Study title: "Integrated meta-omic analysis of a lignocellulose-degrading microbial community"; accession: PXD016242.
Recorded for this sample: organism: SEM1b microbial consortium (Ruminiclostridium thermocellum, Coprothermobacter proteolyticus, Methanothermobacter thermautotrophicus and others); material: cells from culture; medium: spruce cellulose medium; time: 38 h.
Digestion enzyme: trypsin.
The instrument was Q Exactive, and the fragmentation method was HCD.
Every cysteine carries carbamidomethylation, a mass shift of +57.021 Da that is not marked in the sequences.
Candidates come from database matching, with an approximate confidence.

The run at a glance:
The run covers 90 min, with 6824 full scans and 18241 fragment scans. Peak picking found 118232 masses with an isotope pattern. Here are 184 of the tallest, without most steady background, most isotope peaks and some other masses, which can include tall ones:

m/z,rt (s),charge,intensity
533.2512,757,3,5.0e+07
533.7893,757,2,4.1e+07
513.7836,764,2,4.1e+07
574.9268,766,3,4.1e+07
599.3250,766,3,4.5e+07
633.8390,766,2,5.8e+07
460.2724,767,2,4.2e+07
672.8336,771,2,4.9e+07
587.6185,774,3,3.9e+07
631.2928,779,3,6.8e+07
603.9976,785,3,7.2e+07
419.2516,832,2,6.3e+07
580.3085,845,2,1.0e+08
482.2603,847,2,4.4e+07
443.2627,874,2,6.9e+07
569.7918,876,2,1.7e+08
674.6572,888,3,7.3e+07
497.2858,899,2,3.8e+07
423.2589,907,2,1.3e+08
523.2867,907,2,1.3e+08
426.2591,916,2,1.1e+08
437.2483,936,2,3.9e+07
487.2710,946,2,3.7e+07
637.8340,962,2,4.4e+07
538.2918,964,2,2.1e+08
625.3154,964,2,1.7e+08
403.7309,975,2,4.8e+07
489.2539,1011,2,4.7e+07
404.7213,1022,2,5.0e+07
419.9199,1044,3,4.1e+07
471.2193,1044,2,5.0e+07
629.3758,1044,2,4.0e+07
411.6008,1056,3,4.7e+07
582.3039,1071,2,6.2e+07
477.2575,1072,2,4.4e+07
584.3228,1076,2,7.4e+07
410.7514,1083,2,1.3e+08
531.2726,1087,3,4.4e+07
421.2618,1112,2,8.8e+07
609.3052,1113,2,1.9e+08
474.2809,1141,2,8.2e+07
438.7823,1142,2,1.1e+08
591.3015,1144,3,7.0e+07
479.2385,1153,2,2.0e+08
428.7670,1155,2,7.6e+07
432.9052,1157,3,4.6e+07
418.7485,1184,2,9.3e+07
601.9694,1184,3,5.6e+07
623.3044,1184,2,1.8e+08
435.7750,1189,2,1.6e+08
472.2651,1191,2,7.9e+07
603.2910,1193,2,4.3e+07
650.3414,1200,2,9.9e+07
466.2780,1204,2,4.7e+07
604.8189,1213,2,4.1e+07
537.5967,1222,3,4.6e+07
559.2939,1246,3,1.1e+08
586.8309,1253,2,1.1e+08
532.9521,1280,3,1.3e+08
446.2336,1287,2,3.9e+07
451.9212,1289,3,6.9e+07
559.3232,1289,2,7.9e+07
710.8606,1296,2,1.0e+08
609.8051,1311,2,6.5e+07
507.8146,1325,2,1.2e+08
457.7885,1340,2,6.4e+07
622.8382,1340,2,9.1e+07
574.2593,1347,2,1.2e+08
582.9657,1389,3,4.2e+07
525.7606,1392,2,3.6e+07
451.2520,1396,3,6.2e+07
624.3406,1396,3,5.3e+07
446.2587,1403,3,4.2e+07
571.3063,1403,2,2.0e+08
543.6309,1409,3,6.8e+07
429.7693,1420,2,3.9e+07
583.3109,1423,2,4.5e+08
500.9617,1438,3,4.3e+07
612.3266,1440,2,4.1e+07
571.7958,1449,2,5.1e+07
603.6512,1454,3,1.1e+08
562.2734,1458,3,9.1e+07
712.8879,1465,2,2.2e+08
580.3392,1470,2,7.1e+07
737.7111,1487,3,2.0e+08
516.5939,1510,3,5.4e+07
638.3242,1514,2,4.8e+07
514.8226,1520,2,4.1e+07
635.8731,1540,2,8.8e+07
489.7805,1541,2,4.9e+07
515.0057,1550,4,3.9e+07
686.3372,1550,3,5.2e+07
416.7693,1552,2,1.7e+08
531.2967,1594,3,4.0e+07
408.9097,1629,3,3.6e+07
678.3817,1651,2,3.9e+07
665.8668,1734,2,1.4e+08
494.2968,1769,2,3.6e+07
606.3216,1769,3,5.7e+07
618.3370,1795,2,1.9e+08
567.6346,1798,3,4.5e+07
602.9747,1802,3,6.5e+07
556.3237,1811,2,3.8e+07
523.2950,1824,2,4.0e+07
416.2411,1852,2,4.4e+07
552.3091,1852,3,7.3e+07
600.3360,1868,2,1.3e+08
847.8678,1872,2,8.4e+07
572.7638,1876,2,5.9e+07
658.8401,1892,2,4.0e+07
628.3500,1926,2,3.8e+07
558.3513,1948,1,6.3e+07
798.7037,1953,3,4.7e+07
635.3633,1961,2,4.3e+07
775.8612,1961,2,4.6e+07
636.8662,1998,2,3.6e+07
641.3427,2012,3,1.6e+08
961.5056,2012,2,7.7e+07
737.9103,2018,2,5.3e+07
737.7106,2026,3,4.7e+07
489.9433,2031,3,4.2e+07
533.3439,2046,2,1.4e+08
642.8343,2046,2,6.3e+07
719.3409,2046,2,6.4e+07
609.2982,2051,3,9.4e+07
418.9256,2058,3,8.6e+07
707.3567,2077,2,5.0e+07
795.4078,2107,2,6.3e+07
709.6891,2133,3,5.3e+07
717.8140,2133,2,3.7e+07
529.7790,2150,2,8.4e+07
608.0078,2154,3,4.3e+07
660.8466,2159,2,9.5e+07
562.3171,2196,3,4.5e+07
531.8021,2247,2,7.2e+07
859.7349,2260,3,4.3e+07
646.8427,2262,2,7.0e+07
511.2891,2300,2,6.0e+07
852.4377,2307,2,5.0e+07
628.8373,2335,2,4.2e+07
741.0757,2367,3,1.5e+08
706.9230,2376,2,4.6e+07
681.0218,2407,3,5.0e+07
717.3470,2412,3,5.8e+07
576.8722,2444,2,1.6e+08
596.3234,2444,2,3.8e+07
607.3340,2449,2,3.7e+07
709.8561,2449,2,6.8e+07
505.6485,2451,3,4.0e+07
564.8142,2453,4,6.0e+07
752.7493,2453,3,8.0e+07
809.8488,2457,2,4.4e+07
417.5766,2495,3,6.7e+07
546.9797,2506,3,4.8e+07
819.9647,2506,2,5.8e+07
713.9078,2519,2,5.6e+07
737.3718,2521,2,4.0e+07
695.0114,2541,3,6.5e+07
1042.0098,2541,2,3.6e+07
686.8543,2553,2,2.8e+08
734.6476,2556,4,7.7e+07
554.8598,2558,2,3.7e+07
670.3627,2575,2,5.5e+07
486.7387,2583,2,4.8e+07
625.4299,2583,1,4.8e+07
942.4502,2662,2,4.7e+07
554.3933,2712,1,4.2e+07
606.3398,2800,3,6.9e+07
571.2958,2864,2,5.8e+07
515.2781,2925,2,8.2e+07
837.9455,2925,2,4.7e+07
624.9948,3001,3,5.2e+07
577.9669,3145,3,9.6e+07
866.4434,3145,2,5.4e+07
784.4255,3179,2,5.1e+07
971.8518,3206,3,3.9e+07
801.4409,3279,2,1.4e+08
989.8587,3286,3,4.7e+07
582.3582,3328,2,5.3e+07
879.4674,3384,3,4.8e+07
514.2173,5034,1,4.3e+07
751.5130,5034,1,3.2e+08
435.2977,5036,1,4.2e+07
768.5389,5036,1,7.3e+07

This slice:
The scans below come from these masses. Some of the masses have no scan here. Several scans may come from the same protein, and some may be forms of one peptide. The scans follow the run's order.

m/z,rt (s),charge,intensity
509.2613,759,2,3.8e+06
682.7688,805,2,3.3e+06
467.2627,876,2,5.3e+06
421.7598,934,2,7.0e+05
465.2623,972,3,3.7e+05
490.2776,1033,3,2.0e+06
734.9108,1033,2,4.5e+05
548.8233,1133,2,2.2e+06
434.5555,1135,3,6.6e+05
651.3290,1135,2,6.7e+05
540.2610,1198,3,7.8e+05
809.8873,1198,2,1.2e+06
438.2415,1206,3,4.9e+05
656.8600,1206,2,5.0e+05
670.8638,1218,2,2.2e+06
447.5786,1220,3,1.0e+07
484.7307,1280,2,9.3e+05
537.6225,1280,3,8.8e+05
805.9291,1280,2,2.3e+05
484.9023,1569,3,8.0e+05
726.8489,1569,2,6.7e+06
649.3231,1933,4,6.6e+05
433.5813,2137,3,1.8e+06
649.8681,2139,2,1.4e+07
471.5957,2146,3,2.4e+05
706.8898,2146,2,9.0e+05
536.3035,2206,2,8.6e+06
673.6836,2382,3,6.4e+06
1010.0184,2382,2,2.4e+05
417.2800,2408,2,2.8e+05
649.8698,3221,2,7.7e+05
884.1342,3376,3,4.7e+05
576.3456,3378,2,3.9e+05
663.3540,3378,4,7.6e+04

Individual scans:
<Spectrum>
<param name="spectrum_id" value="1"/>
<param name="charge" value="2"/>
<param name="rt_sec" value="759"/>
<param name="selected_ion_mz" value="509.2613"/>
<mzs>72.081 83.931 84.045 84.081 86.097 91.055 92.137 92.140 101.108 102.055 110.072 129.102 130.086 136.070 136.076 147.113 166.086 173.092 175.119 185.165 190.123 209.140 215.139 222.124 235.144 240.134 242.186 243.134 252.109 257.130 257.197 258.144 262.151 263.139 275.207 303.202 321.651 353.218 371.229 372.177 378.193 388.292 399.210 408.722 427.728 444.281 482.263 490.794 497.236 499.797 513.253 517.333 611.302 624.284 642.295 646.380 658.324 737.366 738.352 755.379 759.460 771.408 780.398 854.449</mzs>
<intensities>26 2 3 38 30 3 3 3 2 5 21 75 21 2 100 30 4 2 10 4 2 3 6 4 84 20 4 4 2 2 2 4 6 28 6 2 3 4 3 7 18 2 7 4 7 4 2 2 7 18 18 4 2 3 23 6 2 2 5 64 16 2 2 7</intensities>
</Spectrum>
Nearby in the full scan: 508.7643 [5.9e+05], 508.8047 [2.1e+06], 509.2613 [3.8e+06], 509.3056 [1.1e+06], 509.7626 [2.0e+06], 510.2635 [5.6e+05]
Proposed peptide: YVLENHSR (prob. 0.99)
From: Adenosylhomocysteinase (ahcY, A3DEQ3, Acetivibrio thermocellus)
Interpreted peaks:
- immonium V, 72.081
- immonium E-18, 84.045
- immonium L/I, 86.097
- immonium E, 102.055
- immonium H, 110.072
- immonium Y, 136.076
- y1, 175.119
- int. LE-28, 215.139
- a2, 235.144
- int. LE, 243.134
- int. NH, 252.109
- y4^2, 257.130
- y2, 262.151
- b2, 263.139
- y5^2, 321.651
- y6^2, 378.193
- y3, 399.210
- y7^2, 427.728
- y4, 513.253
- y5-18, 624.284
- y5, 642.295
- y6-18, 737.366
- b6-18, 738.352
- y6, 755.379
- y7, 854.449
Probably mixed in: KIEEEIKK (2+, m/z 508.80): y1 147.113, b2 242.186, y2 275.207, b3 371.229, y3 388.292, y4 517.333, y5 646.380

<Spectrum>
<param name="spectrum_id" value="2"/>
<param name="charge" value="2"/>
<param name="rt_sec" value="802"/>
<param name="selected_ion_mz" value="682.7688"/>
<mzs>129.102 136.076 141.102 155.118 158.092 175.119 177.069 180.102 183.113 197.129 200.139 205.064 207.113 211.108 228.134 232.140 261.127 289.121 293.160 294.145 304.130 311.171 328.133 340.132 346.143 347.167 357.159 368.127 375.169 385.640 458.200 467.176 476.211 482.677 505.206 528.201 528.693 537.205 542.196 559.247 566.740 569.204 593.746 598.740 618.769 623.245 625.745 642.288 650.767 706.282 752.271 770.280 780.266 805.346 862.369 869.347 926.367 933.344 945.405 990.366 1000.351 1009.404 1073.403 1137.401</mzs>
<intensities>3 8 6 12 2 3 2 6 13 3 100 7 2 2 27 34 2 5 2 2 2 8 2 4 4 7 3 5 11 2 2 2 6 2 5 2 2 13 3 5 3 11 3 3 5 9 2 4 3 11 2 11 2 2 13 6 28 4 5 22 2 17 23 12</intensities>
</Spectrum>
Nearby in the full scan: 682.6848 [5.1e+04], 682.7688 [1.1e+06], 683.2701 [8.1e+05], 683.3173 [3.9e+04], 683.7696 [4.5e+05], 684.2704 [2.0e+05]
Proposed peptide: NIM(ox)GYM(diox)MEDGR (prob. 0.65) / NIM(ox)GYMM(diox)EDGR (prob. 0.25)
The peaks do not settle the modification site.
From: Adenosylhomocysteinase (ahcY, A3DEQ3, Acetivibrio thermocellus)
Interpreted peaks (top candidate):
- immonium Y, 136.076
- y1-17, 158.092
- y1, 175.119
- int. M(ox)G-28, 177.069
- a2, 200.139
- int. M(ox)G, 205.064
- b2-17, 211.108
- b2, 228.134
- y2, 232.140
- int. IM(ox), 261.127
- y5^2, 304.130
- b3-64, 311.171
- y3, 347.167
- b3-18, 357.159
- int. M(ox)GY, 368.127
- b3, 375.169
- y6^2, 385.640
- y4-18, 458.200
- y7^2, 467.176
- y4, 476.211
- y9-64^2, 537.205
- y9^2, 569.204
- y10-64^2, 593.746
- y10^2, 625.745
- parent-64^2, 650.767
- y6-18, 752.271
- y6, 770.280
- y7, 933.344
- y8, 990.366
- b8-18, 1000.351
- y9-64, 1073.403
- y9, 1137.401

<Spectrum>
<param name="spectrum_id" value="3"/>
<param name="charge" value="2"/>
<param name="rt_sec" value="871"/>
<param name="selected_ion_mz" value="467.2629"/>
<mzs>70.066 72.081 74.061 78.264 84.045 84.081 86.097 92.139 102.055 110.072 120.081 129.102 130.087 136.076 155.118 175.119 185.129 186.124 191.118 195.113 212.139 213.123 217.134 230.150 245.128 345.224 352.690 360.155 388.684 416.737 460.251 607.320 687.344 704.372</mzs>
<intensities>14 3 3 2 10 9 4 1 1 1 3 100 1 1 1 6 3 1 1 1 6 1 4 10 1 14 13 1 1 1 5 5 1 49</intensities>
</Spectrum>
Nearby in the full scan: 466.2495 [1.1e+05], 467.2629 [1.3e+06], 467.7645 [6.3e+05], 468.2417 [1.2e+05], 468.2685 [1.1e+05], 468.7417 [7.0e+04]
Proposed peptide: TKPFDGIR (prob. 0.95)
From: Adenosylhomocysteinase (ahcY, A3DEQ3, Acetivibrio thermocellus)
Interpreted peaks:
- immonium P, 70.066
- a1, 74.061
- immonium K-17, 84.081
- immonium L/I, 86.097
- immonium F, 120.081
- y1, 175.119
- b2-18, 212.139
- b2-17, 213.123
- int. PF-28, 217.134
- b2, 230.150
- int. PF, 245.128
- y3, 345.224
- y6^2, 352.690
- int. PFD, 360.155
- y7^2, 416.737
- y4, 460.251
- y5, 607.320
- y6-17, 687.344
- y6, 704.372

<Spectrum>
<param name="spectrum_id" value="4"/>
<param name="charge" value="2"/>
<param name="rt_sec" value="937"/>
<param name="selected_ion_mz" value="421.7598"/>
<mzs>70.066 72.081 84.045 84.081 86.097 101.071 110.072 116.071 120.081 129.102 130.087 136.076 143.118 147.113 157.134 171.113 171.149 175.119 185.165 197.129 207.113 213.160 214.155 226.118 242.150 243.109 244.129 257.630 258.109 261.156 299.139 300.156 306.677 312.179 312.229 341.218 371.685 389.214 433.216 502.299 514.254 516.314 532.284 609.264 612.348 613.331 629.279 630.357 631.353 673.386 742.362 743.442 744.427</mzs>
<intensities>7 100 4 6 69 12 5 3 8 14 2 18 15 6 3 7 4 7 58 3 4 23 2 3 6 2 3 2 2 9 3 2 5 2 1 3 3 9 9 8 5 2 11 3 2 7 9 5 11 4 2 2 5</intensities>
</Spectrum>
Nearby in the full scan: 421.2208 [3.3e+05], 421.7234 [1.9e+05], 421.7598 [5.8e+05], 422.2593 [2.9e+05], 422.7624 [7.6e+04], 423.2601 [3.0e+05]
Proposed peptide: VLQIGANK (prob. 0.99)
From: Flagellin (Cthe_2236, A3DHK9, Acetivibrio thermocellus)
Interpreted peaks:
- immonium V, 72.081
- immonium Q-17, 84.045
- immonium K-17, 84.081
- immonium L/I, 86.097
- immonium Q, 101.071
- y1-18, 129.102
- y1-17, 130.087
- int. IG-28, 143.118
- y1, 147.113
- int. IG, 171.113
- a2, 185.165
- b2, 213.160
- int. LQ-28, 214.155
- int. LQ, 242.150
- int. GAN, 243.109
- y2-17, 244.129
- y2, 261.156
- b3, 341.218
- y4, 389.214
- y5, 502.299
- y6-17, 613.331
- y6, 630.357
- y7, 743.442

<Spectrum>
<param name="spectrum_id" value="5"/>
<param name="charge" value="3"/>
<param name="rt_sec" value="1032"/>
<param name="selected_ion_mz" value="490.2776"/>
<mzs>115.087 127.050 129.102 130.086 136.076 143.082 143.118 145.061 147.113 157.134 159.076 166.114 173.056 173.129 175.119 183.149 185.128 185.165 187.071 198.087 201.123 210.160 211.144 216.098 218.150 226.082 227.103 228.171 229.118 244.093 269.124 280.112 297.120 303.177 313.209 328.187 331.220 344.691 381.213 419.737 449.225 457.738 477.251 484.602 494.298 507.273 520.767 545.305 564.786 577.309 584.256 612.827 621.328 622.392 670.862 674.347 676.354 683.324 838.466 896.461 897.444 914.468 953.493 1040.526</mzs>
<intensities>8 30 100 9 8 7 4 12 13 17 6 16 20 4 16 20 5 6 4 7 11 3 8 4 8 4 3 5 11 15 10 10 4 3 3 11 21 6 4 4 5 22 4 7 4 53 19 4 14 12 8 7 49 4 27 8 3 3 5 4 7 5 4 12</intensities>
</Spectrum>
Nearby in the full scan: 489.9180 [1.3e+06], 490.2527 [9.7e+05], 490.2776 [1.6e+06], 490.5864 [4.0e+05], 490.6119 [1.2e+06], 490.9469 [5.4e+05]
Proposed peptide: KVIDVPEEIDRR (prob. 0.99)
From: Adenosylhomocysteinase (ahcY, A3DEQ3, Acetivibrio thermocellus)
Interpreted peaks:
- y2^2, 166.114
- y1, 175.119
- b2-18, 210.160
- b2-17, 211.144
- b2, 228.171
- y2-18, 313.209
- int. VID, 328.187
- y2, 331.220
- y5^2, 344.691
- y7-17^2, 449.225
- y7^2, 457.738
- parent-17^3, 484.602
- y8^2, 507.273
- y9^2, 564.786
- int. PEEID, 584.256
- y10^2, 621.328
- y11^2, 670.862
- y7-18, 896.461
- y7-17, 897.444
- y7, 914.468

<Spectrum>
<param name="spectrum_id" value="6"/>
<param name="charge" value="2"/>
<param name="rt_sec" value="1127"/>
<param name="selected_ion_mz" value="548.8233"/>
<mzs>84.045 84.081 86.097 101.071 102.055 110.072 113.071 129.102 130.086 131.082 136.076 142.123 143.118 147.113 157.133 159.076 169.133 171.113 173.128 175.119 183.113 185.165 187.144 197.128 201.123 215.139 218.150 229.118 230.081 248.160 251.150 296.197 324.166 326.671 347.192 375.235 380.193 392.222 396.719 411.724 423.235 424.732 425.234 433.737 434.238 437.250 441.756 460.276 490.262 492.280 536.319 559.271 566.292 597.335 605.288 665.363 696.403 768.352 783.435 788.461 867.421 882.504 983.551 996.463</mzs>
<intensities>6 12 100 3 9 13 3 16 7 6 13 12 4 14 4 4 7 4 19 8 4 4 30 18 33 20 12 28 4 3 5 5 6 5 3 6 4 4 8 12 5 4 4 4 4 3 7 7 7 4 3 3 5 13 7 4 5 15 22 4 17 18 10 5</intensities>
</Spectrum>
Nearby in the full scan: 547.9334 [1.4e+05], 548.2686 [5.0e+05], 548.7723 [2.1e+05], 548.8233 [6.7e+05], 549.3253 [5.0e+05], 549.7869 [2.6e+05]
Proposed peptide: ITVSVHLEAK (prob. 0.99)
From: Adenosylhomocysteinase (ahcY, A3DEQ3, Acetivibrio thermocellus)
Interpreted peaks:
- immonium E-18, 84.045
- immonium K-17, 84.081
- immonium L/I, 86.097
- immonium E, 102.055
- immonium H, 110.072
- y1-18, 129.102
- y1-17, 130.086
- y1, 147.113
- a2, 187.144
- b2-18, 197.128
- y2-17, 201.123
- b2, 215.139
- y2, 218.150
- int. HL, 251.150
- b3-18, 296.197
- int. SVH, 324.166
- y3, 347.192
- int. HLE, 380.193
- y7^2, 392.222
- int. VSVH, 423.235
- int. SVHL, 437.250
- y8^2, 441.756
- y4, 460.276
- y9^2, 492.280
- y5, 597.335
- y6, 696.403
- y7, 783.435
- y8, 882.504
- y9, 983.551

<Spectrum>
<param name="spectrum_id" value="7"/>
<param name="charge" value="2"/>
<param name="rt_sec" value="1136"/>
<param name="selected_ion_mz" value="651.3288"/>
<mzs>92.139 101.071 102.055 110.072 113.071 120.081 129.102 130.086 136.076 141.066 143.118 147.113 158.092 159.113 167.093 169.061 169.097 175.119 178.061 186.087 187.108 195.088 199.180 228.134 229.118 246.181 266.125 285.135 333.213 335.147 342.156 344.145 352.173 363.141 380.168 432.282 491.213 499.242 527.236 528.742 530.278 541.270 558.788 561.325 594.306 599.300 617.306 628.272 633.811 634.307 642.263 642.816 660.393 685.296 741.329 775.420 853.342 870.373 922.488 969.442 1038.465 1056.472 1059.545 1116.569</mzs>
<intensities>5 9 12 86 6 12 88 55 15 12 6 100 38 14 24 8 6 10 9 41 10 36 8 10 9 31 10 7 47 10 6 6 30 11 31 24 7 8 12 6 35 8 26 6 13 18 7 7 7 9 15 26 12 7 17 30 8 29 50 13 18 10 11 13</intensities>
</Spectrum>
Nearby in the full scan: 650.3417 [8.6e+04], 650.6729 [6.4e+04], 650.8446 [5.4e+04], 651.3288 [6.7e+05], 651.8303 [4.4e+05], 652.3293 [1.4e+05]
Proposed peptide: NAGHFDVEVSVK (prob. 0.99)
From: Adenosylhomocysteinase (ahcY, A3DEQ3, Acetivibrio thermocellus)
Interpreted peaks:
- immonium E, 102.055
- immonium H, 110.072
- immonium F, 120.081
- y1-18, 129.102
- y1-17, 130.086
- y1, 147.113
- a2, 158.092
- int. VS-28, 159.113
- int. GH-28, 167.093
- b2-17, 169.061
- int. VS-18, 169.097
- b2, 186.087
- int. VS, 187.108
- int. GH, 195.088
- int. VE, 229.118
- y2, 246.181
- int. AGH, 266.125
- int. HF, 285.135
- y3, 333.213
- int. GHF, 342.156
- int. DVE, 344.145
- a4, 352.173
- b4-17, 363.141
- b4, 380.168
- y4, 432.282
- int. FDVE, 491.213
- a5, 499.242
- b5, 527.236
- b10^2, 528.742
- y9^2, 530.278
- y10^2, 558.788
- y5, 561.325
- y11^2, 594.306
- b6, 642.263
- parent-17^2, 642.816
- y6, 660.393
- b7, 741.329
- y7, 775.420
- b8-17, 853.342
- b8, 870.373
- y8, 922.488
- b9, 969.442
- b10-18, 1038.465
- b10, 1056.472
- y9, 1059.545
- y10, 1116.569

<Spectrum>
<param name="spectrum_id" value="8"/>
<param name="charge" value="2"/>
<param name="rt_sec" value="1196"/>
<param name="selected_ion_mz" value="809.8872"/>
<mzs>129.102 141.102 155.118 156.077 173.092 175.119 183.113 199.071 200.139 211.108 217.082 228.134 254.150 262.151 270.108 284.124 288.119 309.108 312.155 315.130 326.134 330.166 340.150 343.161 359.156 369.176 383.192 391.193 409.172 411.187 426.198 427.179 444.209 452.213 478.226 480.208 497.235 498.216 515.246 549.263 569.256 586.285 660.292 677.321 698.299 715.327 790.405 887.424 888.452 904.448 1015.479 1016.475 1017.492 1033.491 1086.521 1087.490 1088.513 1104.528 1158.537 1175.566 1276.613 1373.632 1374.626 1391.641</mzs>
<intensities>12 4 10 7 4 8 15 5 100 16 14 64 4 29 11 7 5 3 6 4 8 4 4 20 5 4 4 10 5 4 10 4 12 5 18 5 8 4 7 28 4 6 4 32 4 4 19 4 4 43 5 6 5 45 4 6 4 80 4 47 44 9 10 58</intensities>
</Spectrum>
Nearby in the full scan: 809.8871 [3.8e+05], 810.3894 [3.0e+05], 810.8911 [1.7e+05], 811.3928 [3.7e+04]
Proposed peptide: NLDTAAENLQASESR (prob. 0.99)
From: Flagellin (Cthe_2236, A3DHK9, Acetivibrio thermocellus)
Interpreted peaks:
- int. TA, 173.092
- y1, 175.119
- int. DT-18, 199.071
- a2, 200.139
- b2-17, 211.108
- int. DT, 217.082
- b2, 228.134
- y2, 262.151
- int. DTA-18, 270.108
- int. DTA, 288.119
- int. LDT-18, 312.155
- int. AEN, 315.130
- b3-17, 326.134
- int. LDT, 330.166
- b3, 343.161
- int. DTAA, 359.156
- y3, 391.193
- b4-18, 426.198
- b4-17, 427.179
- b4, 444.209
- y4, 478.226
- b5-18, 497.235
- b5-17, 498.216
- b5, 515.246
- y5, 549.263
- b6-17, 569.256
- b6, 586.285
- y6-17, 660.292
- y6, 677.321
- b7-17, 698.299
- b7, 715.327
- y7, 790.405
- y8-17, 887.424
- y8, 904.448
- y9-18, 1015.479
- y9-18 isotope, 1016.475
- y9, 1033.491
- y10-18, 1086.521
- y10, 1104.528
- y11-17, 1158.537
- y11, 1175.566
- y12, 1276.613
- y13-18, 1373.632
- y13-17, 1374.626
- y13, 1391.641

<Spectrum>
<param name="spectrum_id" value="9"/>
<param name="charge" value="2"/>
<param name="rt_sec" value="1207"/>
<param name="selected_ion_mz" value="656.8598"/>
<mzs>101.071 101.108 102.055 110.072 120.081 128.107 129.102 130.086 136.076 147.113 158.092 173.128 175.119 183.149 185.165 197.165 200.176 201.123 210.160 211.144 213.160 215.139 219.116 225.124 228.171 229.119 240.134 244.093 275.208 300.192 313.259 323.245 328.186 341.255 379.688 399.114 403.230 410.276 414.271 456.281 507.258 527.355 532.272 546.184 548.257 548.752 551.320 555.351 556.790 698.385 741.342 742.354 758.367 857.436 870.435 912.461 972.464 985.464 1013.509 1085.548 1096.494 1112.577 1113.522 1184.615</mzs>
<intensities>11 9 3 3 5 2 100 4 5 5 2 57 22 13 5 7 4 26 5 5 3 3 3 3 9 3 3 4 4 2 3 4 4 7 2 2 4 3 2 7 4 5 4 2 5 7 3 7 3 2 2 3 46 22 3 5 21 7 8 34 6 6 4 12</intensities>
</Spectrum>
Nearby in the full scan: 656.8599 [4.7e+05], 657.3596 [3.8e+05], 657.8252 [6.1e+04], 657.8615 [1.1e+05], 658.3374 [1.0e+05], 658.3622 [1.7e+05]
Against scan 5, the neutral mass is about 156.11 Da lighter. Recurring here: scan 5's b2 and y1. Moved by the same mass, divided by the ion's charge: that scan's y7 to 758.367 (y6 here), y7^2 to 379.688 (y6^2 here).
Proposed peptide: KVIDVPEEIDR (prob. 0.99)
From: Adenosylhomocysteinase (ahcY, A3DEQ3, Acetivibrio thermocellus)
Interpreted peaks:
- a1, 101.108
- immonium E, 102.055
- y1-17, 158.092
- y1, 175.119
- a2, 200.176
- b2-18, 210.160
- b2-17, 211.144
- b2, 228.171
- a3, 313.259
- b3-18, 323.245
- int. VID, 328.186
- b3, 341.255
- y6^2, 379.688
- y3, 403.230
- b4, 456.281
- a5, 527.355
- y4, 532.272
- b5, 555.351
- y6-17, 741.342
- y6, 758.367
- y7, 857.436
- y8, 972.464
- y9, 1085.548
- y10, 1184.615

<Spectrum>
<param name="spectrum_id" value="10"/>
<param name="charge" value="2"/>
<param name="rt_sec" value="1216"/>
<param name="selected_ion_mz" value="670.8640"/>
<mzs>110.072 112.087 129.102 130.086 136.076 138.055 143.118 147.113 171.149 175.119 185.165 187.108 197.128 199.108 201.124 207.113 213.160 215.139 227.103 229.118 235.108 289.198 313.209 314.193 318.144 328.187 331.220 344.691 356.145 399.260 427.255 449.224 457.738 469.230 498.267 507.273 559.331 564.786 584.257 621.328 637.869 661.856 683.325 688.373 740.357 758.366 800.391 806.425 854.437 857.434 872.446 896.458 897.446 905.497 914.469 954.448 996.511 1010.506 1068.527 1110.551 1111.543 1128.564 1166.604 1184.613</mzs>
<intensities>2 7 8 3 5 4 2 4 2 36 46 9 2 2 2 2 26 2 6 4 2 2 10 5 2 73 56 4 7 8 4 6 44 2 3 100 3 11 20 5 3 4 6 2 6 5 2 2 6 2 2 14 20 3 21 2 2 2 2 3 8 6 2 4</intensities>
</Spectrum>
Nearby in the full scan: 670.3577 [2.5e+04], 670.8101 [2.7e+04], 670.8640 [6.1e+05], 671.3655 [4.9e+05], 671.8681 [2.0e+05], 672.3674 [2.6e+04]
Compared with scan 5, the neutral mass is about 128.10 Da lighter. Recurring here: that scan's y1, y2, y5^2, y7, y7^2, y8^2, y9^2 and y10^2.
Proposed peptide: VIDVPEEIDRR (prob. 0.99)
From: Adenosylhomocysteinase (ahcY, A3DEQ3, Acetivibrio thermocellus)
Interpreted peaks:
- immonium R-17, 112.087
- y1, 175.119
- a2, 185.165
- int. VP, 197.128
- int. PE-28, 199.108
- int. ID-28, 201.124
- b2, 213.160
- int. PE, 227.103
- int. ID, 229.118
- y2-18, 313.209
- y2-17, 314.193
- b3, 328.187
- y2, 331.220
- y5^2, 344.691
- int. PEE, 356.145
- a4, 399.260
- b4, 427.255
- y7-17^2, 449.224
- y7^2, 457.738
- int. PEEI, 469.230
- y8-18^2, 498.267
- y8^2, 507.273
- y4, 559.331
- y9^2, 564.786
- int. PEEID, 584.257
- y10^2, 621.328
- parent-18^2, 661.856
- y5, 688.373
- int. PEEIDR, 740.357
- y6-17, 800.391
- y7-18, 896.458
- y7-17, 897.446
- y7, 914.469
- y8-17, 996.511
- b9, 1010.506
- y9-18, 1110.551
- y9-17, 1111.543
- y9, 1128.564
- b10, 1166.604

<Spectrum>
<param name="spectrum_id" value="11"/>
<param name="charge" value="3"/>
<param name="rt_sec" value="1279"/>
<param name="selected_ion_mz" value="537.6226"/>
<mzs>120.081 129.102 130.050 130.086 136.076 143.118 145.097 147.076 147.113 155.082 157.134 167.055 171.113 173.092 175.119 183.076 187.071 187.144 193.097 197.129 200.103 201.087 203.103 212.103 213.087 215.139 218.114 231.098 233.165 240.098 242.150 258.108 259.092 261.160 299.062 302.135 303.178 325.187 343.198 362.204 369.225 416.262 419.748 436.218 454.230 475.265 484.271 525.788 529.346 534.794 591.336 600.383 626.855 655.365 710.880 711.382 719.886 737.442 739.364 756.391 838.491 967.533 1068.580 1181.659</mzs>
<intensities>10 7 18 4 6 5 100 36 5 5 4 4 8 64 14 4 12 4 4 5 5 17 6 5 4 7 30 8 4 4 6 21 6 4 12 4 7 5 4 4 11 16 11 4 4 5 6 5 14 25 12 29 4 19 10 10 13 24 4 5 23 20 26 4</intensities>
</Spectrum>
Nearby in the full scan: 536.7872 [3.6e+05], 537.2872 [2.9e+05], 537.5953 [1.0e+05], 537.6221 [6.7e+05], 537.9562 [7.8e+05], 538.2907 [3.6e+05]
Proposed peptide: TAEGALTETHAILQR (prob. 0.99)
From: Flagellin (Cthe_2236, A3DHK9, Acetivibrio thermocellus)
Interpreted peaks:
- a2, 145.097
- b2-18, 155.082
- b2, 173.092
- y1, 175.119
- int. AE-18, 183.076
- int. EG, 187.071
- int. LT-28, 187.144
- int. LT-18, 197.129
- int. AE, 201.087
- int. TE-28, 203.103
- int. TE-18, 213.087
- int. LT, 215.139
- int. TE, 231.098
- int. AEG-18, 240.098
- int. LQ, 242.150
- int. AEG, 258.108
- b3, 302.135
- y2, 303.178
- int. GALT, 343.198
- y6^2, 369.225
- y3, 416.262
- y7^2, 419.748
- y8-18^2, 475.265
- y8^2, 484.271
- y9-18^2, 525.788
- y4, 529.346
- y9^2, 534.794
- y10^2, 591.336
- y5, 600.383
- y11^2, 626.855
- y12^2, 655.365
- y13-18^2, 710.880
- y13-18^2 isotope, 711.382
- y13^2, 719.886
- y6, 737.442
- y7, 838.491
- y8, 967.533
- y9, 1068.580
- y10, 1181.659

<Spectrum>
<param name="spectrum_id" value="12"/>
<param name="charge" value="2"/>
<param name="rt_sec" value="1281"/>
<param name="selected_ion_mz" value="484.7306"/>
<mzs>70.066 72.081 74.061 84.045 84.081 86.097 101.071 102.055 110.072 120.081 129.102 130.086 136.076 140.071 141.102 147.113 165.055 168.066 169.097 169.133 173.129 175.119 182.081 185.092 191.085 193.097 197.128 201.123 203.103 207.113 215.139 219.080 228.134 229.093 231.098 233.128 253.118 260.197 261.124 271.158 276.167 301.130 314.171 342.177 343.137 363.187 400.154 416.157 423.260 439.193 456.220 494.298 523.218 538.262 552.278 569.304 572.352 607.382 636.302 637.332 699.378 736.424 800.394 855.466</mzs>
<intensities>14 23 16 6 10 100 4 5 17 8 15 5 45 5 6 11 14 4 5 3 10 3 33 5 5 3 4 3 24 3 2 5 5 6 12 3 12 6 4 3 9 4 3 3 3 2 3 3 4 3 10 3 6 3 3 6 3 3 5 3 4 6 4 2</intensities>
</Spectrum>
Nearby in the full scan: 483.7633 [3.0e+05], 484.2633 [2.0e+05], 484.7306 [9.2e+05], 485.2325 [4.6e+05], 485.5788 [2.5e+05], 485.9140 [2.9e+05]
Proposed peptide: INNNIM(ox)AY (prob. 0.99)
From: Flagellin (Cthe_2236, A3DHK9, Acetivibrio thermocellus)
Interpreted peaks:
- immonium L/I, 86.097
- immonium Y, 136.076
- y1, 182.081
- b2, 228.134
- y2, 253.118
- b3, 342.177
- int. NNN, 343.137
- y3, 400.154
- b4-17, 439.193
- b4, 456.220
- b5-17, 552.278
- b5, 569.304

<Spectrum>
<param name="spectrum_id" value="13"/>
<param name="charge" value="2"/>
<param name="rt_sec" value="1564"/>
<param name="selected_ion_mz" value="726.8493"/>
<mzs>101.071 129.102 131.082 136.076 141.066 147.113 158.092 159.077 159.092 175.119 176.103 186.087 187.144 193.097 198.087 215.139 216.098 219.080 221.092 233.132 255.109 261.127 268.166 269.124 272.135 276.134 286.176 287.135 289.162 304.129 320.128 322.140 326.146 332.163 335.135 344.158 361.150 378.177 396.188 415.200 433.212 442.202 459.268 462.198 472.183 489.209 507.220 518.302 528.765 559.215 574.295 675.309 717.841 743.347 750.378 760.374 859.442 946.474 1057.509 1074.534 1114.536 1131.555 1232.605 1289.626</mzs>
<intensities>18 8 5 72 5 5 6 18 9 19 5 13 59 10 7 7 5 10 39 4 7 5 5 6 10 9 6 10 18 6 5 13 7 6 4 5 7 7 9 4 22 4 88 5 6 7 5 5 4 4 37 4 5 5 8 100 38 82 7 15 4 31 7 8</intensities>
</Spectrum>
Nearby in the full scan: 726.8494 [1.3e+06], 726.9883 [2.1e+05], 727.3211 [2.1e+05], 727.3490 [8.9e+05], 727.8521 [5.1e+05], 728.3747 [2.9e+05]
Proposed peptide: YGTGQSVWDGINR (prob. 0.99)
From: Adenosylhomocysteinase (ahcY, A3DEQ3, Acetivibrio thermocellus)
Interpreted peaks:
- immonium Q, 101.071
- int. GT-28, 131.082
- immonium Y, 136.076
- int. GT-18, 141.066
- y1-17, 158.092
- int. GT, 159.077
- immonium W, 159.092
- y1, 175.119
- int. GQ, 186.087
- a2, 193.097
- int. QS-18, 198.087
- int. QS, 216.098
- b2, 221.092
- int. TGQ-18, 269.124
- y2-17, 272.135
- int. TGQ, 287.135
- y2, 289.162
- b3-18, 304.129
- b3, 322.140
- int. GTGQ, 344.158
- b4-18, 361.150
- y4, 459.268
- b5-18, 489.209
- b5, 507.220
- y9-18^2, 528.765
- y5, 574.295
- b7-18, 675.309
- parent-18^2, 717.841
- y6-17, 743.347
- y6, 760.374
- y7, 859.442
- y8, 946.474
- y9-17, 1057.509
- y9, 1074.534
- y10-17, 1114.536
- y10, 1131.555
- y11, 1232.605
- y12, 1289.626

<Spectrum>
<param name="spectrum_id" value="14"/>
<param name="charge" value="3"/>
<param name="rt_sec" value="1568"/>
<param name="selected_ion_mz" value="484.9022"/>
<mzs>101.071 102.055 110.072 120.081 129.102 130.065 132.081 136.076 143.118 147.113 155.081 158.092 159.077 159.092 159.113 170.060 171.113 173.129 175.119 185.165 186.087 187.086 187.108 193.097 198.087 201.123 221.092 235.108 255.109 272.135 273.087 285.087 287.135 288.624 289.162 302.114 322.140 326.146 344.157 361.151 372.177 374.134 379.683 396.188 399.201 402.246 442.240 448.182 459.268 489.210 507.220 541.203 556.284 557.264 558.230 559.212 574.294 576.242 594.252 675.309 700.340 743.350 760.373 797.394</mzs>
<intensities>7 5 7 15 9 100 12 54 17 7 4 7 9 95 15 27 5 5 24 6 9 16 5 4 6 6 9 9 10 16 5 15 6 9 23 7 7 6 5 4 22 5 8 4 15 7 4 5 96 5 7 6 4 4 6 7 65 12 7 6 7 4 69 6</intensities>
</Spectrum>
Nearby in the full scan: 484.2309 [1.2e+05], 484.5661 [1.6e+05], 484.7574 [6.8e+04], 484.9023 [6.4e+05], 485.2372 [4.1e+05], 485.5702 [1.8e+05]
Same neutral mass as scan 13, in a different charge state and at about the same time. Recurring here: scan 13's b2, b3, b5, y1, y2, y4, y5 and y6.
Proposed peptide: YGTGQSVWDGINR (prob. 0.99)
From: Adenosylhomocysteinase (ahcY, A3DEQ3, Acetivibrio thermocellus)
Interpreted peaks:
- immonium Q, 101.071
- immonium Y, 136.076
- int. GI-28, 143.118
- y1-17, 158.092
- int. GT, 159.077
- immonium W, 159.092
- int. SV-28, 159.113
- int. GI, 171.113
- y1, 175.119
- int. GQ, 186.087
- int. SV, 187.108
- a2, 193.097
- b2, 221.092
- y2-17, 272.135
- int. TGQ, 287.135
- y2, 289.162
- int. WD, 302.114
- b3, 322.140
- int. GTGQ, 344.157
- b4-18, 361.151
- y6-17^2, 372.177
- y3, 402.246
- y4-17, 442.240
- y4, 459.268
- b5-18, 489.210
- b5, 507.220
- y5-18, 556.284
- y5-17, 557.264
- y5, 574.294
- b6-18, 576.242
- b6, 594.252
- b7-18, 675.309
- y6-17, 743.350
- y6, 760.373

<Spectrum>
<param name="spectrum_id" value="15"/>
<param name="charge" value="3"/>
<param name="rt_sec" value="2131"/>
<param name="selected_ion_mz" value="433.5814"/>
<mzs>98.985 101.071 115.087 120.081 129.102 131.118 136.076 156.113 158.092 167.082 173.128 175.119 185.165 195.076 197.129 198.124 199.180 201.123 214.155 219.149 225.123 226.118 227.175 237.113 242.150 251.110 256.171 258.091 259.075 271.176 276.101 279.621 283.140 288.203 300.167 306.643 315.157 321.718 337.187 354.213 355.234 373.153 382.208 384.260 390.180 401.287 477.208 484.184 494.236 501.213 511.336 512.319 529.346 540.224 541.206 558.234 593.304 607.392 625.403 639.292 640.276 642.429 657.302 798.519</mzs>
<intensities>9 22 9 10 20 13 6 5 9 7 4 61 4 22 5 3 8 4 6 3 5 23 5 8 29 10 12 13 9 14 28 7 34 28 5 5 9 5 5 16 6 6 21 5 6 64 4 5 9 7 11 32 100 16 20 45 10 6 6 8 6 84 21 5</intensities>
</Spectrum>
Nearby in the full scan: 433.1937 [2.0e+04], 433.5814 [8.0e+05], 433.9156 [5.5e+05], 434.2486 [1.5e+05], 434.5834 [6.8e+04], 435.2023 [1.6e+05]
Proposed peptide: QM(ox)PQGVLQLLR (prob. 0.99)
From: Flagellin (fla, L7VMT1, Thermoclostridium stercorarium)
Interpreted peaks:
- a1, 101.071
- y1-17, 158.092
- y1, 175.119
- int. PQ-28, 198.124
- int. LL-28, 199.180
- int. LQ-28, 214.155
- int. PQ, 226.118
- int. LL, 227.175
- int. LQ, 242.150
- b2-18, 258.091
- b2-17, 259.075
- y2-17, 271.176
- b2, 276.101
- int. PQG, 283.140
- y2, 288.203
- y5^2, 321.718
- int. LQL, 355.234
- b3, 373.153
- int. PQGV, 382.208
- y3-17, 384.260
- y3, 401.287
- b4-17, 484.184
- b5-64, 494.236
- b4, 501.213
- y4-18, 511.336
- y9^2, 512.319
- y4, 529.346
- b5-18, 540.224
- b5-17, 541.206
- b5, 558.234
- b6-64, 593.304
- y5-17, 625.403
- b6-18, 639.292
- b6-17, 640.276
- y5, 642.429
- b6, 657.302
- y7, 798.519

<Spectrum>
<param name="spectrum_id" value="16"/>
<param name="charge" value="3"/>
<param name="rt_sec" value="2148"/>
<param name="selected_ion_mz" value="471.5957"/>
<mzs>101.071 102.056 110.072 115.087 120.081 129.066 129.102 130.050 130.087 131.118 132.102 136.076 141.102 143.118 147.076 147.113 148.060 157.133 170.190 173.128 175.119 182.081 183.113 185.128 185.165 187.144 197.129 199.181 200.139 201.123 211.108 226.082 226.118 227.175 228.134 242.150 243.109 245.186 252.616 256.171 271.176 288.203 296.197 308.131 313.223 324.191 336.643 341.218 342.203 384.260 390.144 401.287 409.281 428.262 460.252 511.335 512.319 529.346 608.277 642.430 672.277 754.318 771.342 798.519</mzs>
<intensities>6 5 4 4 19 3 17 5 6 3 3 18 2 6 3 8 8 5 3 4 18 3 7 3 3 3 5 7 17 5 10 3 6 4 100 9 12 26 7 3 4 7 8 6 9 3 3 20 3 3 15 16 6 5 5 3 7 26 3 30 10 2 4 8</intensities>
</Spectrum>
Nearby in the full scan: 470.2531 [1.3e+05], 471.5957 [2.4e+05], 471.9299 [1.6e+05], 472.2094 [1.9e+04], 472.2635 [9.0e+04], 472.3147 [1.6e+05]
Relative to scan 15, the neutral mass is about 114.04 Da heavier. Recurring here: that scan's y1, y2, y3, y4, y5, y7 and y9^2. Moved by the same mass: scan 15's b2 to 390.144 (b3 here), b5 to 672.277 (b6 here), b6 to 771.342 (b7 here).
Proposed peptide: NQM(ox)PQGVLQLLR (prob. 0.99)
From: Flagellin (fla, L7VMT1, Thermoclostridium stercorarium)
Interpreted peaks:
- immonium Q, 101.071
- y1, 175.119
- b2-17, 226.082
- b2, 243.109
- y2-17, 271.176
- y2, 288.203
- int. VLQ, 341.218
- y3-17, 384.260
- b3, 390.144
- y3, 401.287
- y4-18, 511.335
- y9^2, 512.319
- y4, 529.346
- b6-64, 608.277
- y5, 642.430
- b6, 672.277
- b7-17, 754.318
- b7, 771.342
- y7, 798.519

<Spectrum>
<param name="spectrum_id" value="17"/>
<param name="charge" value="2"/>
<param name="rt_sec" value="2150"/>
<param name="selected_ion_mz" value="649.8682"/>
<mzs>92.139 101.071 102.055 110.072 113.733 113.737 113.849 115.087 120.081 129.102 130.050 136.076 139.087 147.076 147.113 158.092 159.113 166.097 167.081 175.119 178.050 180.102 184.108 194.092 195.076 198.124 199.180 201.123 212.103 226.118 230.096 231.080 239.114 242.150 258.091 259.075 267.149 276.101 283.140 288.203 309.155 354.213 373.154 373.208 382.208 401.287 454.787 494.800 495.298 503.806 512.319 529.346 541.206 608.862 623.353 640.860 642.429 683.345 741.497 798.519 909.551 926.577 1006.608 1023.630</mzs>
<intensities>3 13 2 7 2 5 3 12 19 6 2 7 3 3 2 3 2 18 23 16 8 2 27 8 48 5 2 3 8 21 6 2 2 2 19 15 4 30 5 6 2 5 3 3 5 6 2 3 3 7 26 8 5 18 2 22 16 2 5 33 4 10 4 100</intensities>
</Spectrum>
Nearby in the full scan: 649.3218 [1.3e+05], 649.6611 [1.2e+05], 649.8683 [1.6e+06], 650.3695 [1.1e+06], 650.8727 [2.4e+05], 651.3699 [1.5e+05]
Same neutral mass as scan 15, in a different charge state and at about the same time. Recurring here: scan 15's b3, y1, y2, y3, y4, y5, y7 and y9^2.
Proposed peptide: QM(ox)PQGVLQLLR (prob. 0.99)
From: Flagellin (fla, L7VMT1, Thermoclostridium stercorarium)
Interpreted peaks:
- a1, 101.071
- y1-17, 158.092
- y1, 175.119
- int. PQ-28, 198.124
- b2-64, 212.103
- int. PQ, 226.118
- int. LQ, 242.150
- b2-18, 258.091
- b2-17, 259.075
- b2, 276.101
- int. PQG, 283.140
- y2, 288.203
- b3-64, 309.155
- b3, 373.154
- int. PQGV, 382.208
- y3, 401.287
- y9-17^2, 503.806
- y9^2, 512.319
- y4, 529.346
- b5-17, 541.206
- int. PQGVLQ, 623.353
- parent-18^2, 640.860
- y5, 642.429
- y6, 741.497
- y7, 798.519
- y8-17, 909.551
- y8, 926.577
- y9-17, 1006.608
- y9, 1023.630

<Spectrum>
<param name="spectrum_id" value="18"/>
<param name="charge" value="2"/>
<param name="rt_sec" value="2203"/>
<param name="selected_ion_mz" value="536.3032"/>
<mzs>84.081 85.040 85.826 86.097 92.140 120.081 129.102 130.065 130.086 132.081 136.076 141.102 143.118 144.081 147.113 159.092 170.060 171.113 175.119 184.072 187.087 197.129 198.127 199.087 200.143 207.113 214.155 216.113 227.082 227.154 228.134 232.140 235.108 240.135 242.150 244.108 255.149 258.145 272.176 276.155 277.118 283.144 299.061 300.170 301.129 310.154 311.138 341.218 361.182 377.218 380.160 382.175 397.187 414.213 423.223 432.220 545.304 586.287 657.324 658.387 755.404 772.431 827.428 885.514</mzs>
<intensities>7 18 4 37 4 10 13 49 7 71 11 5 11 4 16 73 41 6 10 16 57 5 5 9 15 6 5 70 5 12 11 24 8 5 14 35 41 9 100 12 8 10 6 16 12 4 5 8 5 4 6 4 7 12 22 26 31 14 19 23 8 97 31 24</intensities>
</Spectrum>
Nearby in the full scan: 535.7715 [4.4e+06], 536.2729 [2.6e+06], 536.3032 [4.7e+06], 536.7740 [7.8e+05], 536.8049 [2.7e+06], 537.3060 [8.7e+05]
Proposed peptide: WINLLAEGR (prob. 0.99)
From: Adenosylhomocysteinase (ahcY, A3DEQ3, Acetivibrio thermocellus)
Interpreted peaks:
- immonium L/I, 86.097
- immonium W, 159.092
- y1, 175.119
- y2, 232.140
- a2, 272.176
- b2, 300.170
- int. INL, 341.218
- y3, 361.182
- b3-17, 397.187
- b3, 414.213
- y4, 432.220
- y5, 545.304
- y6, 658.387
- y7-17, 755.404
- y7, 772.431
- y8, 885.514

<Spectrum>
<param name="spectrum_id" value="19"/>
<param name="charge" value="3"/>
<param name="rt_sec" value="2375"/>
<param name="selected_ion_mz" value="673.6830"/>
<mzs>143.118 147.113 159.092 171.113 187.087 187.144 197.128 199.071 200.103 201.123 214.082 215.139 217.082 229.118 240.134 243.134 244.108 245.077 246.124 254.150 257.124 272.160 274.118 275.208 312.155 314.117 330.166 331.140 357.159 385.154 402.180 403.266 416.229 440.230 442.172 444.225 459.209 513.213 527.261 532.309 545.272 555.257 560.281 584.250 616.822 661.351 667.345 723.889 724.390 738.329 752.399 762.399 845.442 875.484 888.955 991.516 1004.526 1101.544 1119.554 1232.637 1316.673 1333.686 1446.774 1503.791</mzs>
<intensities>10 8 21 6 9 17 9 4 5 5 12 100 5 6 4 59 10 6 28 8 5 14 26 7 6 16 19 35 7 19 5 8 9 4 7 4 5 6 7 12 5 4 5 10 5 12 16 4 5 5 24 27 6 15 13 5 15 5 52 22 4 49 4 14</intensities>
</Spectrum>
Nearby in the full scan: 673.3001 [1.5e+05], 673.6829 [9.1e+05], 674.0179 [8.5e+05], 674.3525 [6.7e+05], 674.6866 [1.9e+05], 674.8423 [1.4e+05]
Proposed peptide: LESWGITIDELTEEQKK (prob. 0.99)
From: Adenosylhomocysteinase (ahcY, A3DEQ3, Acetivibrio thermocellus)
Interpreted peaks:
- int. GI-28, 143.118
- y1, 147.113
- immonium W, 159.092
- int. GI, 171.113
- int. ES-18, 199.071
- int. ID-28, 201.123
- a2, 215.139
- int. ES, 217.082
- int. ID, 229.118
- b2, 243.134
- int. WG, 244.108
- int. DE, 245.077
- int. SW-28, 246.124
- int. GIT-18, 254.150
- int. GIT, 272.160
- int. SW, 274.118
- y2, 275.208
- b3-18, 312.155
- b3, 330.166
- int. SWG, 331.140
- y3, 403.266
- int. SWGI, 444.225
- int. TIDE, 459.209
- y4, 532.309
- b5-18, 555.257
- y9^2, 560.281
- y10^2, 616.822
- y5, 661.351
- y11^2, 667.345
- y12^2, 723.889
- y12^2 isotope, 724.390
- y13^2, 752.399
- y6, 762.399
- y14^2, 845.442
- y7, 875.484
- y15^2, 888.955
- y8, 1004.526
- y9-18, 1101.544
- y9, 1119.554
- y10, 1232.637
- y11, 1333.686
- y12, 1446.774
- y13, 1503.791

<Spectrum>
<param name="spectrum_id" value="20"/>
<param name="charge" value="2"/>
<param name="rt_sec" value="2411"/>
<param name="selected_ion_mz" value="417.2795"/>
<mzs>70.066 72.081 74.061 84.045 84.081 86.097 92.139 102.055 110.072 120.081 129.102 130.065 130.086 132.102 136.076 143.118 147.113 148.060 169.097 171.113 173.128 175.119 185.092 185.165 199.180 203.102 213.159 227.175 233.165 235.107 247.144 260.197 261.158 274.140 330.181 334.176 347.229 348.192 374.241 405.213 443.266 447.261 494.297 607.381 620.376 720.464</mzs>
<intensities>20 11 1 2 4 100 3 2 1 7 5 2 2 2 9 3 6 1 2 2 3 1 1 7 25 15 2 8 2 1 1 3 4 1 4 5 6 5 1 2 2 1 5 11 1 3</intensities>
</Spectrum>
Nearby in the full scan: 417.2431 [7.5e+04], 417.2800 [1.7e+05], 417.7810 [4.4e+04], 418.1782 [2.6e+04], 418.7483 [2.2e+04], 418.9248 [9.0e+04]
Proposed peptide: LLLFSIK (prob. 0.99)
From: UDP-N-acetylmuramoylalanine--D-glutamate ligase (murD, L7VPX8, Thermoclostridium stercorarium)
Interpreted peaks:
- immonium K-17, 84.081
- immonium L/I, 86.097
- immonium F, 120.081
- y1-18, 129.102
- y1-17, 130.086
- y1, 147.113
- a2, 199.180
- b2, 227.175
- int. LF-28, 233.165
- int. FS, 235.107
- y2, 260.197
- int. LF, 261.158
- int. LFS-18, 330.181
- y3, 347.229
- int. LFS, 348.192
- int. LLF, 374.241
- y4, 494.297
- y5, 607.381
- y6, 720.464

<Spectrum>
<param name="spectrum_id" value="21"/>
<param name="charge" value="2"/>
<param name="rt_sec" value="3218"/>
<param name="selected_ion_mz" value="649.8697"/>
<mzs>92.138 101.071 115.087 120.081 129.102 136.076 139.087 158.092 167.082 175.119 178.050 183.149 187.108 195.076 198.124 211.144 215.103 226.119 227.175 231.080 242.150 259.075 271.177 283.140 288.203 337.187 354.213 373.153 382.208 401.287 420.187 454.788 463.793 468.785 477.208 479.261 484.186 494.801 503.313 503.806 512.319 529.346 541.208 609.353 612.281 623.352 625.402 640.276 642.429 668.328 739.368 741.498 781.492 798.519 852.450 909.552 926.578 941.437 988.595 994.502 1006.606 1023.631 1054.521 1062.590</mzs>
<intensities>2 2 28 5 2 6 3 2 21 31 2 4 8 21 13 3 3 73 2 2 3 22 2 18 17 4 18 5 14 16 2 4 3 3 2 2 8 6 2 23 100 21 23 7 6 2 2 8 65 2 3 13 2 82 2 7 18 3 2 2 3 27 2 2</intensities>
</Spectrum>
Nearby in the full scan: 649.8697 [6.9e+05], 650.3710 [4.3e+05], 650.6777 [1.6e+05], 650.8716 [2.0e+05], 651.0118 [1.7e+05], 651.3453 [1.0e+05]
The same neutral mass as scan 15, in a different charge state, but 18 min later. Recurring here: scan 15's b3, y1, y2, y3, y4, y5, y7 and y9^2.
Proposed peptide: QM(ox)PQGVLQLLR (prob. 0.99)
From: Flagellin (fla, L7VMT1, Thermoclostridium stercorarium)
Interpreted peaks:
- a1, 101.071
- y1-17, 158.092
- y1, 175.119
- int. PQ-28, 198.124
- int. PQ, 226.119
- int. LL, 227.175
- int. LQ, 242.150
- b2-17, 259.075
- y2-17, 271.177
- int. PQG, 283.140
- y2, 288.203
- b3, 373.153
- int. PQGV, 382.208
- y3, 401.287
- y8^2, 463.793
- b4-17, 484.186
- y9-17^2, 503.806
- y9^2, 512.319
- y4, 529.346
- b5-17, 541.208
- int. PQGVLQ, 623.352
- y5-17, 625.402
- b6-17, 640.276
- y5, 642.429
- y6, 741.498
- y7-17, 781.492
- y7, 798.519
- y8-17, 909.552
- y8, 926.578
- b9-17, 994.502
- y9-17, 1006.606
- y9, 1023.631

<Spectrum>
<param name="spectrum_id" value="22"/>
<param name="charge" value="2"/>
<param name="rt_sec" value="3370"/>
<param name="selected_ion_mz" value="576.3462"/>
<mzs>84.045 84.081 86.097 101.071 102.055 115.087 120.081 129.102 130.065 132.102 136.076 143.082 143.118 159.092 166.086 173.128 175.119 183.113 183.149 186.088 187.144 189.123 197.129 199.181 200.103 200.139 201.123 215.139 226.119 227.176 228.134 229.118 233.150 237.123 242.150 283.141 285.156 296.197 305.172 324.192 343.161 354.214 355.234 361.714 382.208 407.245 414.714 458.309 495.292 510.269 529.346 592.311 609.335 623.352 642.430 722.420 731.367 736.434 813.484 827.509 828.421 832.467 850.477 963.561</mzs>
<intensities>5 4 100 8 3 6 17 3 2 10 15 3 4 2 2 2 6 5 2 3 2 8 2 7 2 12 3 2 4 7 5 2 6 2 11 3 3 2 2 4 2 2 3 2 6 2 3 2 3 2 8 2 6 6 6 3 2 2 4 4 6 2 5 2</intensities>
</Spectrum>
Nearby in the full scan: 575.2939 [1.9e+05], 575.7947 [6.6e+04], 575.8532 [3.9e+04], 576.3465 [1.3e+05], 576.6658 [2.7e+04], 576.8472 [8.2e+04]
Proposed peptide: QVPQGVLQLLG (prob. 0.85)
From: Flagellin (Cthe_2236, A3DHK9, Acetivibrio thermocellus)
Interpreted peaks:
- immonium Q-17, 84.045
- immonium L/I, 86.097
- a1, 101.071
- int. QG, 186.088
- y2, 189.123
- int. VP, 197.129
- int. LL-28, 199.181
- a2, 200.139
- int. PQ, 226.119
- int. LL, 227.176
- b2, 228.134
- int. LQ, 242.150
- int. PQG, 283.141
- int. QGV, 285.156
- int. LQL, 355.234
- int. VPQG, 382.208
- int. PQGVL, 495.292
- b5, 510.269
- b6-17, 592.311
- b6, 609.335
- int. PQGVLQ, 623.352
- b7, 722.420
- b8-18, 832.467
- b8, 850.477
- b9, 963.561

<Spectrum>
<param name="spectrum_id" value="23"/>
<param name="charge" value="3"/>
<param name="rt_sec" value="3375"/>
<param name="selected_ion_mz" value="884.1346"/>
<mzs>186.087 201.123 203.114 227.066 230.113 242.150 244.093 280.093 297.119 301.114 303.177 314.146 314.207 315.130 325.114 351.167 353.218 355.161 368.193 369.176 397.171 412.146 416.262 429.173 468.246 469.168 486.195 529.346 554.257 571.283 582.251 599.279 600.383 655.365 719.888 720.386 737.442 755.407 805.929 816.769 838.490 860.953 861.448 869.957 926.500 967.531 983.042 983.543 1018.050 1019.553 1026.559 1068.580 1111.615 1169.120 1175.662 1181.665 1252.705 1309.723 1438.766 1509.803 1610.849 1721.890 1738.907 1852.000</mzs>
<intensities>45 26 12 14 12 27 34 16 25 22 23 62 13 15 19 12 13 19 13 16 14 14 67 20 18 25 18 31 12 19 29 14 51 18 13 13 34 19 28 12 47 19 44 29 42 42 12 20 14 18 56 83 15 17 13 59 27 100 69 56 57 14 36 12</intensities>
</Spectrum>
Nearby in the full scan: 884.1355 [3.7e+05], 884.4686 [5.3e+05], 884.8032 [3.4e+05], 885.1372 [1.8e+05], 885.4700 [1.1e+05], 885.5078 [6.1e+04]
Compared with scan 11, the neutral mass is about 1039.54 Da heavier. The peaks in common include scan 11's y5, y6, y7, y8, y9, y10, y12^2 and y13^2.
Proposed peptide: NAQDGISLIQTAEGALTETHAILQR (prob. 0.99)
From: Flagellin (Cthe_2236, A3DHK9, Acetivibrio thermocellus)
Interpreted peaks:
- b2, 186.087
- int. IS, 201.123
- int. QT, 230.113
- int. IQ, 242.150
- int. QD, 244.093
- b3-17, 297.119
- int. QDG, 301.114
- y2, 303.177
- b3, 314.146
- int. ISL, 314.207
- int. AQD, 315.130
- b4-17, 412.146
- y3, 416.262
- b4, 429.173
- b5-17, 469.168
- b5, 486.195
- y4, 529.346
- a6, 571.283
- b6-17, 582.251
- b6, 599.279
- y5, 600.383
- y12^2, 655.365
- y13^2, 719.888
- y13^2 isotope, 720.386
- y6, 737.442
- y14^2, 755.407
- y15^2, 805.929
- y7, 838.490
- y16-18^2, 860.953
- y16-17^2, 861.448
- y16^2, 869.957
- y17^2, 926.500
- y8, 967.531
- y18^2, 983.042
- y18^2 isotope, 983.543
- y19-17^2, 1018.050
- y19^2, 1026.559
- y9, 1068.580
- y21^2, 1111.615
- y22^2, 1169.120
- y10, 1181.665
- y11, 1252.705
- y12, 1309.723
- y13, 1438.766
- y14, 1509.803
- y15, 1610.849
- y16-17, 1721.890
- y16, 1738.907
- y17, 1852.000

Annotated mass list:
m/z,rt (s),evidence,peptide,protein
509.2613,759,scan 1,YVLENHSR,ahcY
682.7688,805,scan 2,NIM(ox)GYM(diox)MEDGR (site uncertain),ahcY
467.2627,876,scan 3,TKPFDGIR,ahcY
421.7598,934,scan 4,VLQIGANK,Flagellin (A3DHK9)
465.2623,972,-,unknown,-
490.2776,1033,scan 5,KVIDVPEEIDRR,ahcY
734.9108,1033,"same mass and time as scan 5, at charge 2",KVIDVPEEIDRR,ahcY
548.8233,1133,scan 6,ITVSVHLEAK,ahcY
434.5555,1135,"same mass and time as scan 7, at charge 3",NAGHFDVEVSVK,ahcY
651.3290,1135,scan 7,NAGHFDVEVSVK,ahcY
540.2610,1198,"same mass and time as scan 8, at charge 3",NLDTAAENLQASESR,Flagellin (A3DHK9)
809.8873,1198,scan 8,NLDTAAENLQASESR,Flagellin (A3DHK9)
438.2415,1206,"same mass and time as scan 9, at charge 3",KVIDVPEEIDR,ahcY
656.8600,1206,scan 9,KVIDVPEEIDR,ahcY
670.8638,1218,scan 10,VIDVPEEIDRR,ahcY
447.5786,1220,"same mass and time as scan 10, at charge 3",VIDVPEEIDRR,ahcY
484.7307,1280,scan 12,INNNIM(ox)AY,Flagellin (A3DHK9)
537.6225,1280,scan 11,TAEGALTETHAILQR,Flagellin (A3DHK9)
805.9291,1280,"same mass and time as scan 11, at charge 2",TAEGALTETHAILQR,Flagellin (A3DHK9)
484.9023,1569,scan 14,YGTGQSVWDGINR,ahcY
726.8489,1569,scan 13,YGTGQSVWDGINR,ahcY
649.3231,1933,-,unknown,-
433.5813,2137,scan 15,QM(ox)PQGVLQLLR,fla
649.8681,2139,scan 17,QM(ox)PQGVLQLLR,fla
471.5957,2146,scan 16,NQM(ox)PQGVLQLLR,fla
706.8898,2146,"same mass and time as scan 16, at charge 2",NQM(ox)PQGVLQLLR,fla
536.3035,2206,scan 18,WINLLAEGR,ahcY
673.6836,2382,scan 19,LESWGITIDELTEEQKK,ahcY
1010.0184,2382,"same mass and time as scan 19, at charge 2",LESWGITIDELTEEQKK,ahcY
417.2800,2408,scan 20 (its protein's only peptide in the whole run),LLLFSIK,murD (rests on one peptide)
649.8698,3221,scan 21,QM(ox)PQGVLQLLR,fla
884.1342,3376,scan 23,NAQDGISLIQTAEGALTETHAILQR,Flagellin (A3DHK9)
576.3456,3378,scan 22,QVPQGVLQLLG,Flagellin (A3DHK9)
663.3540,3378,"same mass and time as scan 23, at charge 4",NAQDGISLIQTAEGALTETHAILQR,Flagellin (A3DHK9)

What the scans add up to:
- Scans 1, 2, 3, 5, 6, 7, 9, 10, 13, 14, 18 and 19: 11 peptides of Adenosylhomocysteinase (ahcY, A3DEQ3, Acetivibrio thermocellus). These scans cover residues 38-55, 186-198, 291-302, 317-336, 364-371, 375-386 and 392-408 of its 414 residues.
- Scans 4, 8, 11, 12, 22 and 23: 6 peptides of Flagellin (Cthe_2236, A3DHK9, Acetivibrio thermocellus). These scans cover residues 3-10, 65-89, 144-151, 216-230 and 262-272 of its 272 residues.
- Scans 15, 16, 17 and 21: 2 peptides of Flagellin (fla, L7VMT1, Thermoclostridium stercorarium). These scans cover residues 403-414 of its 414 residues.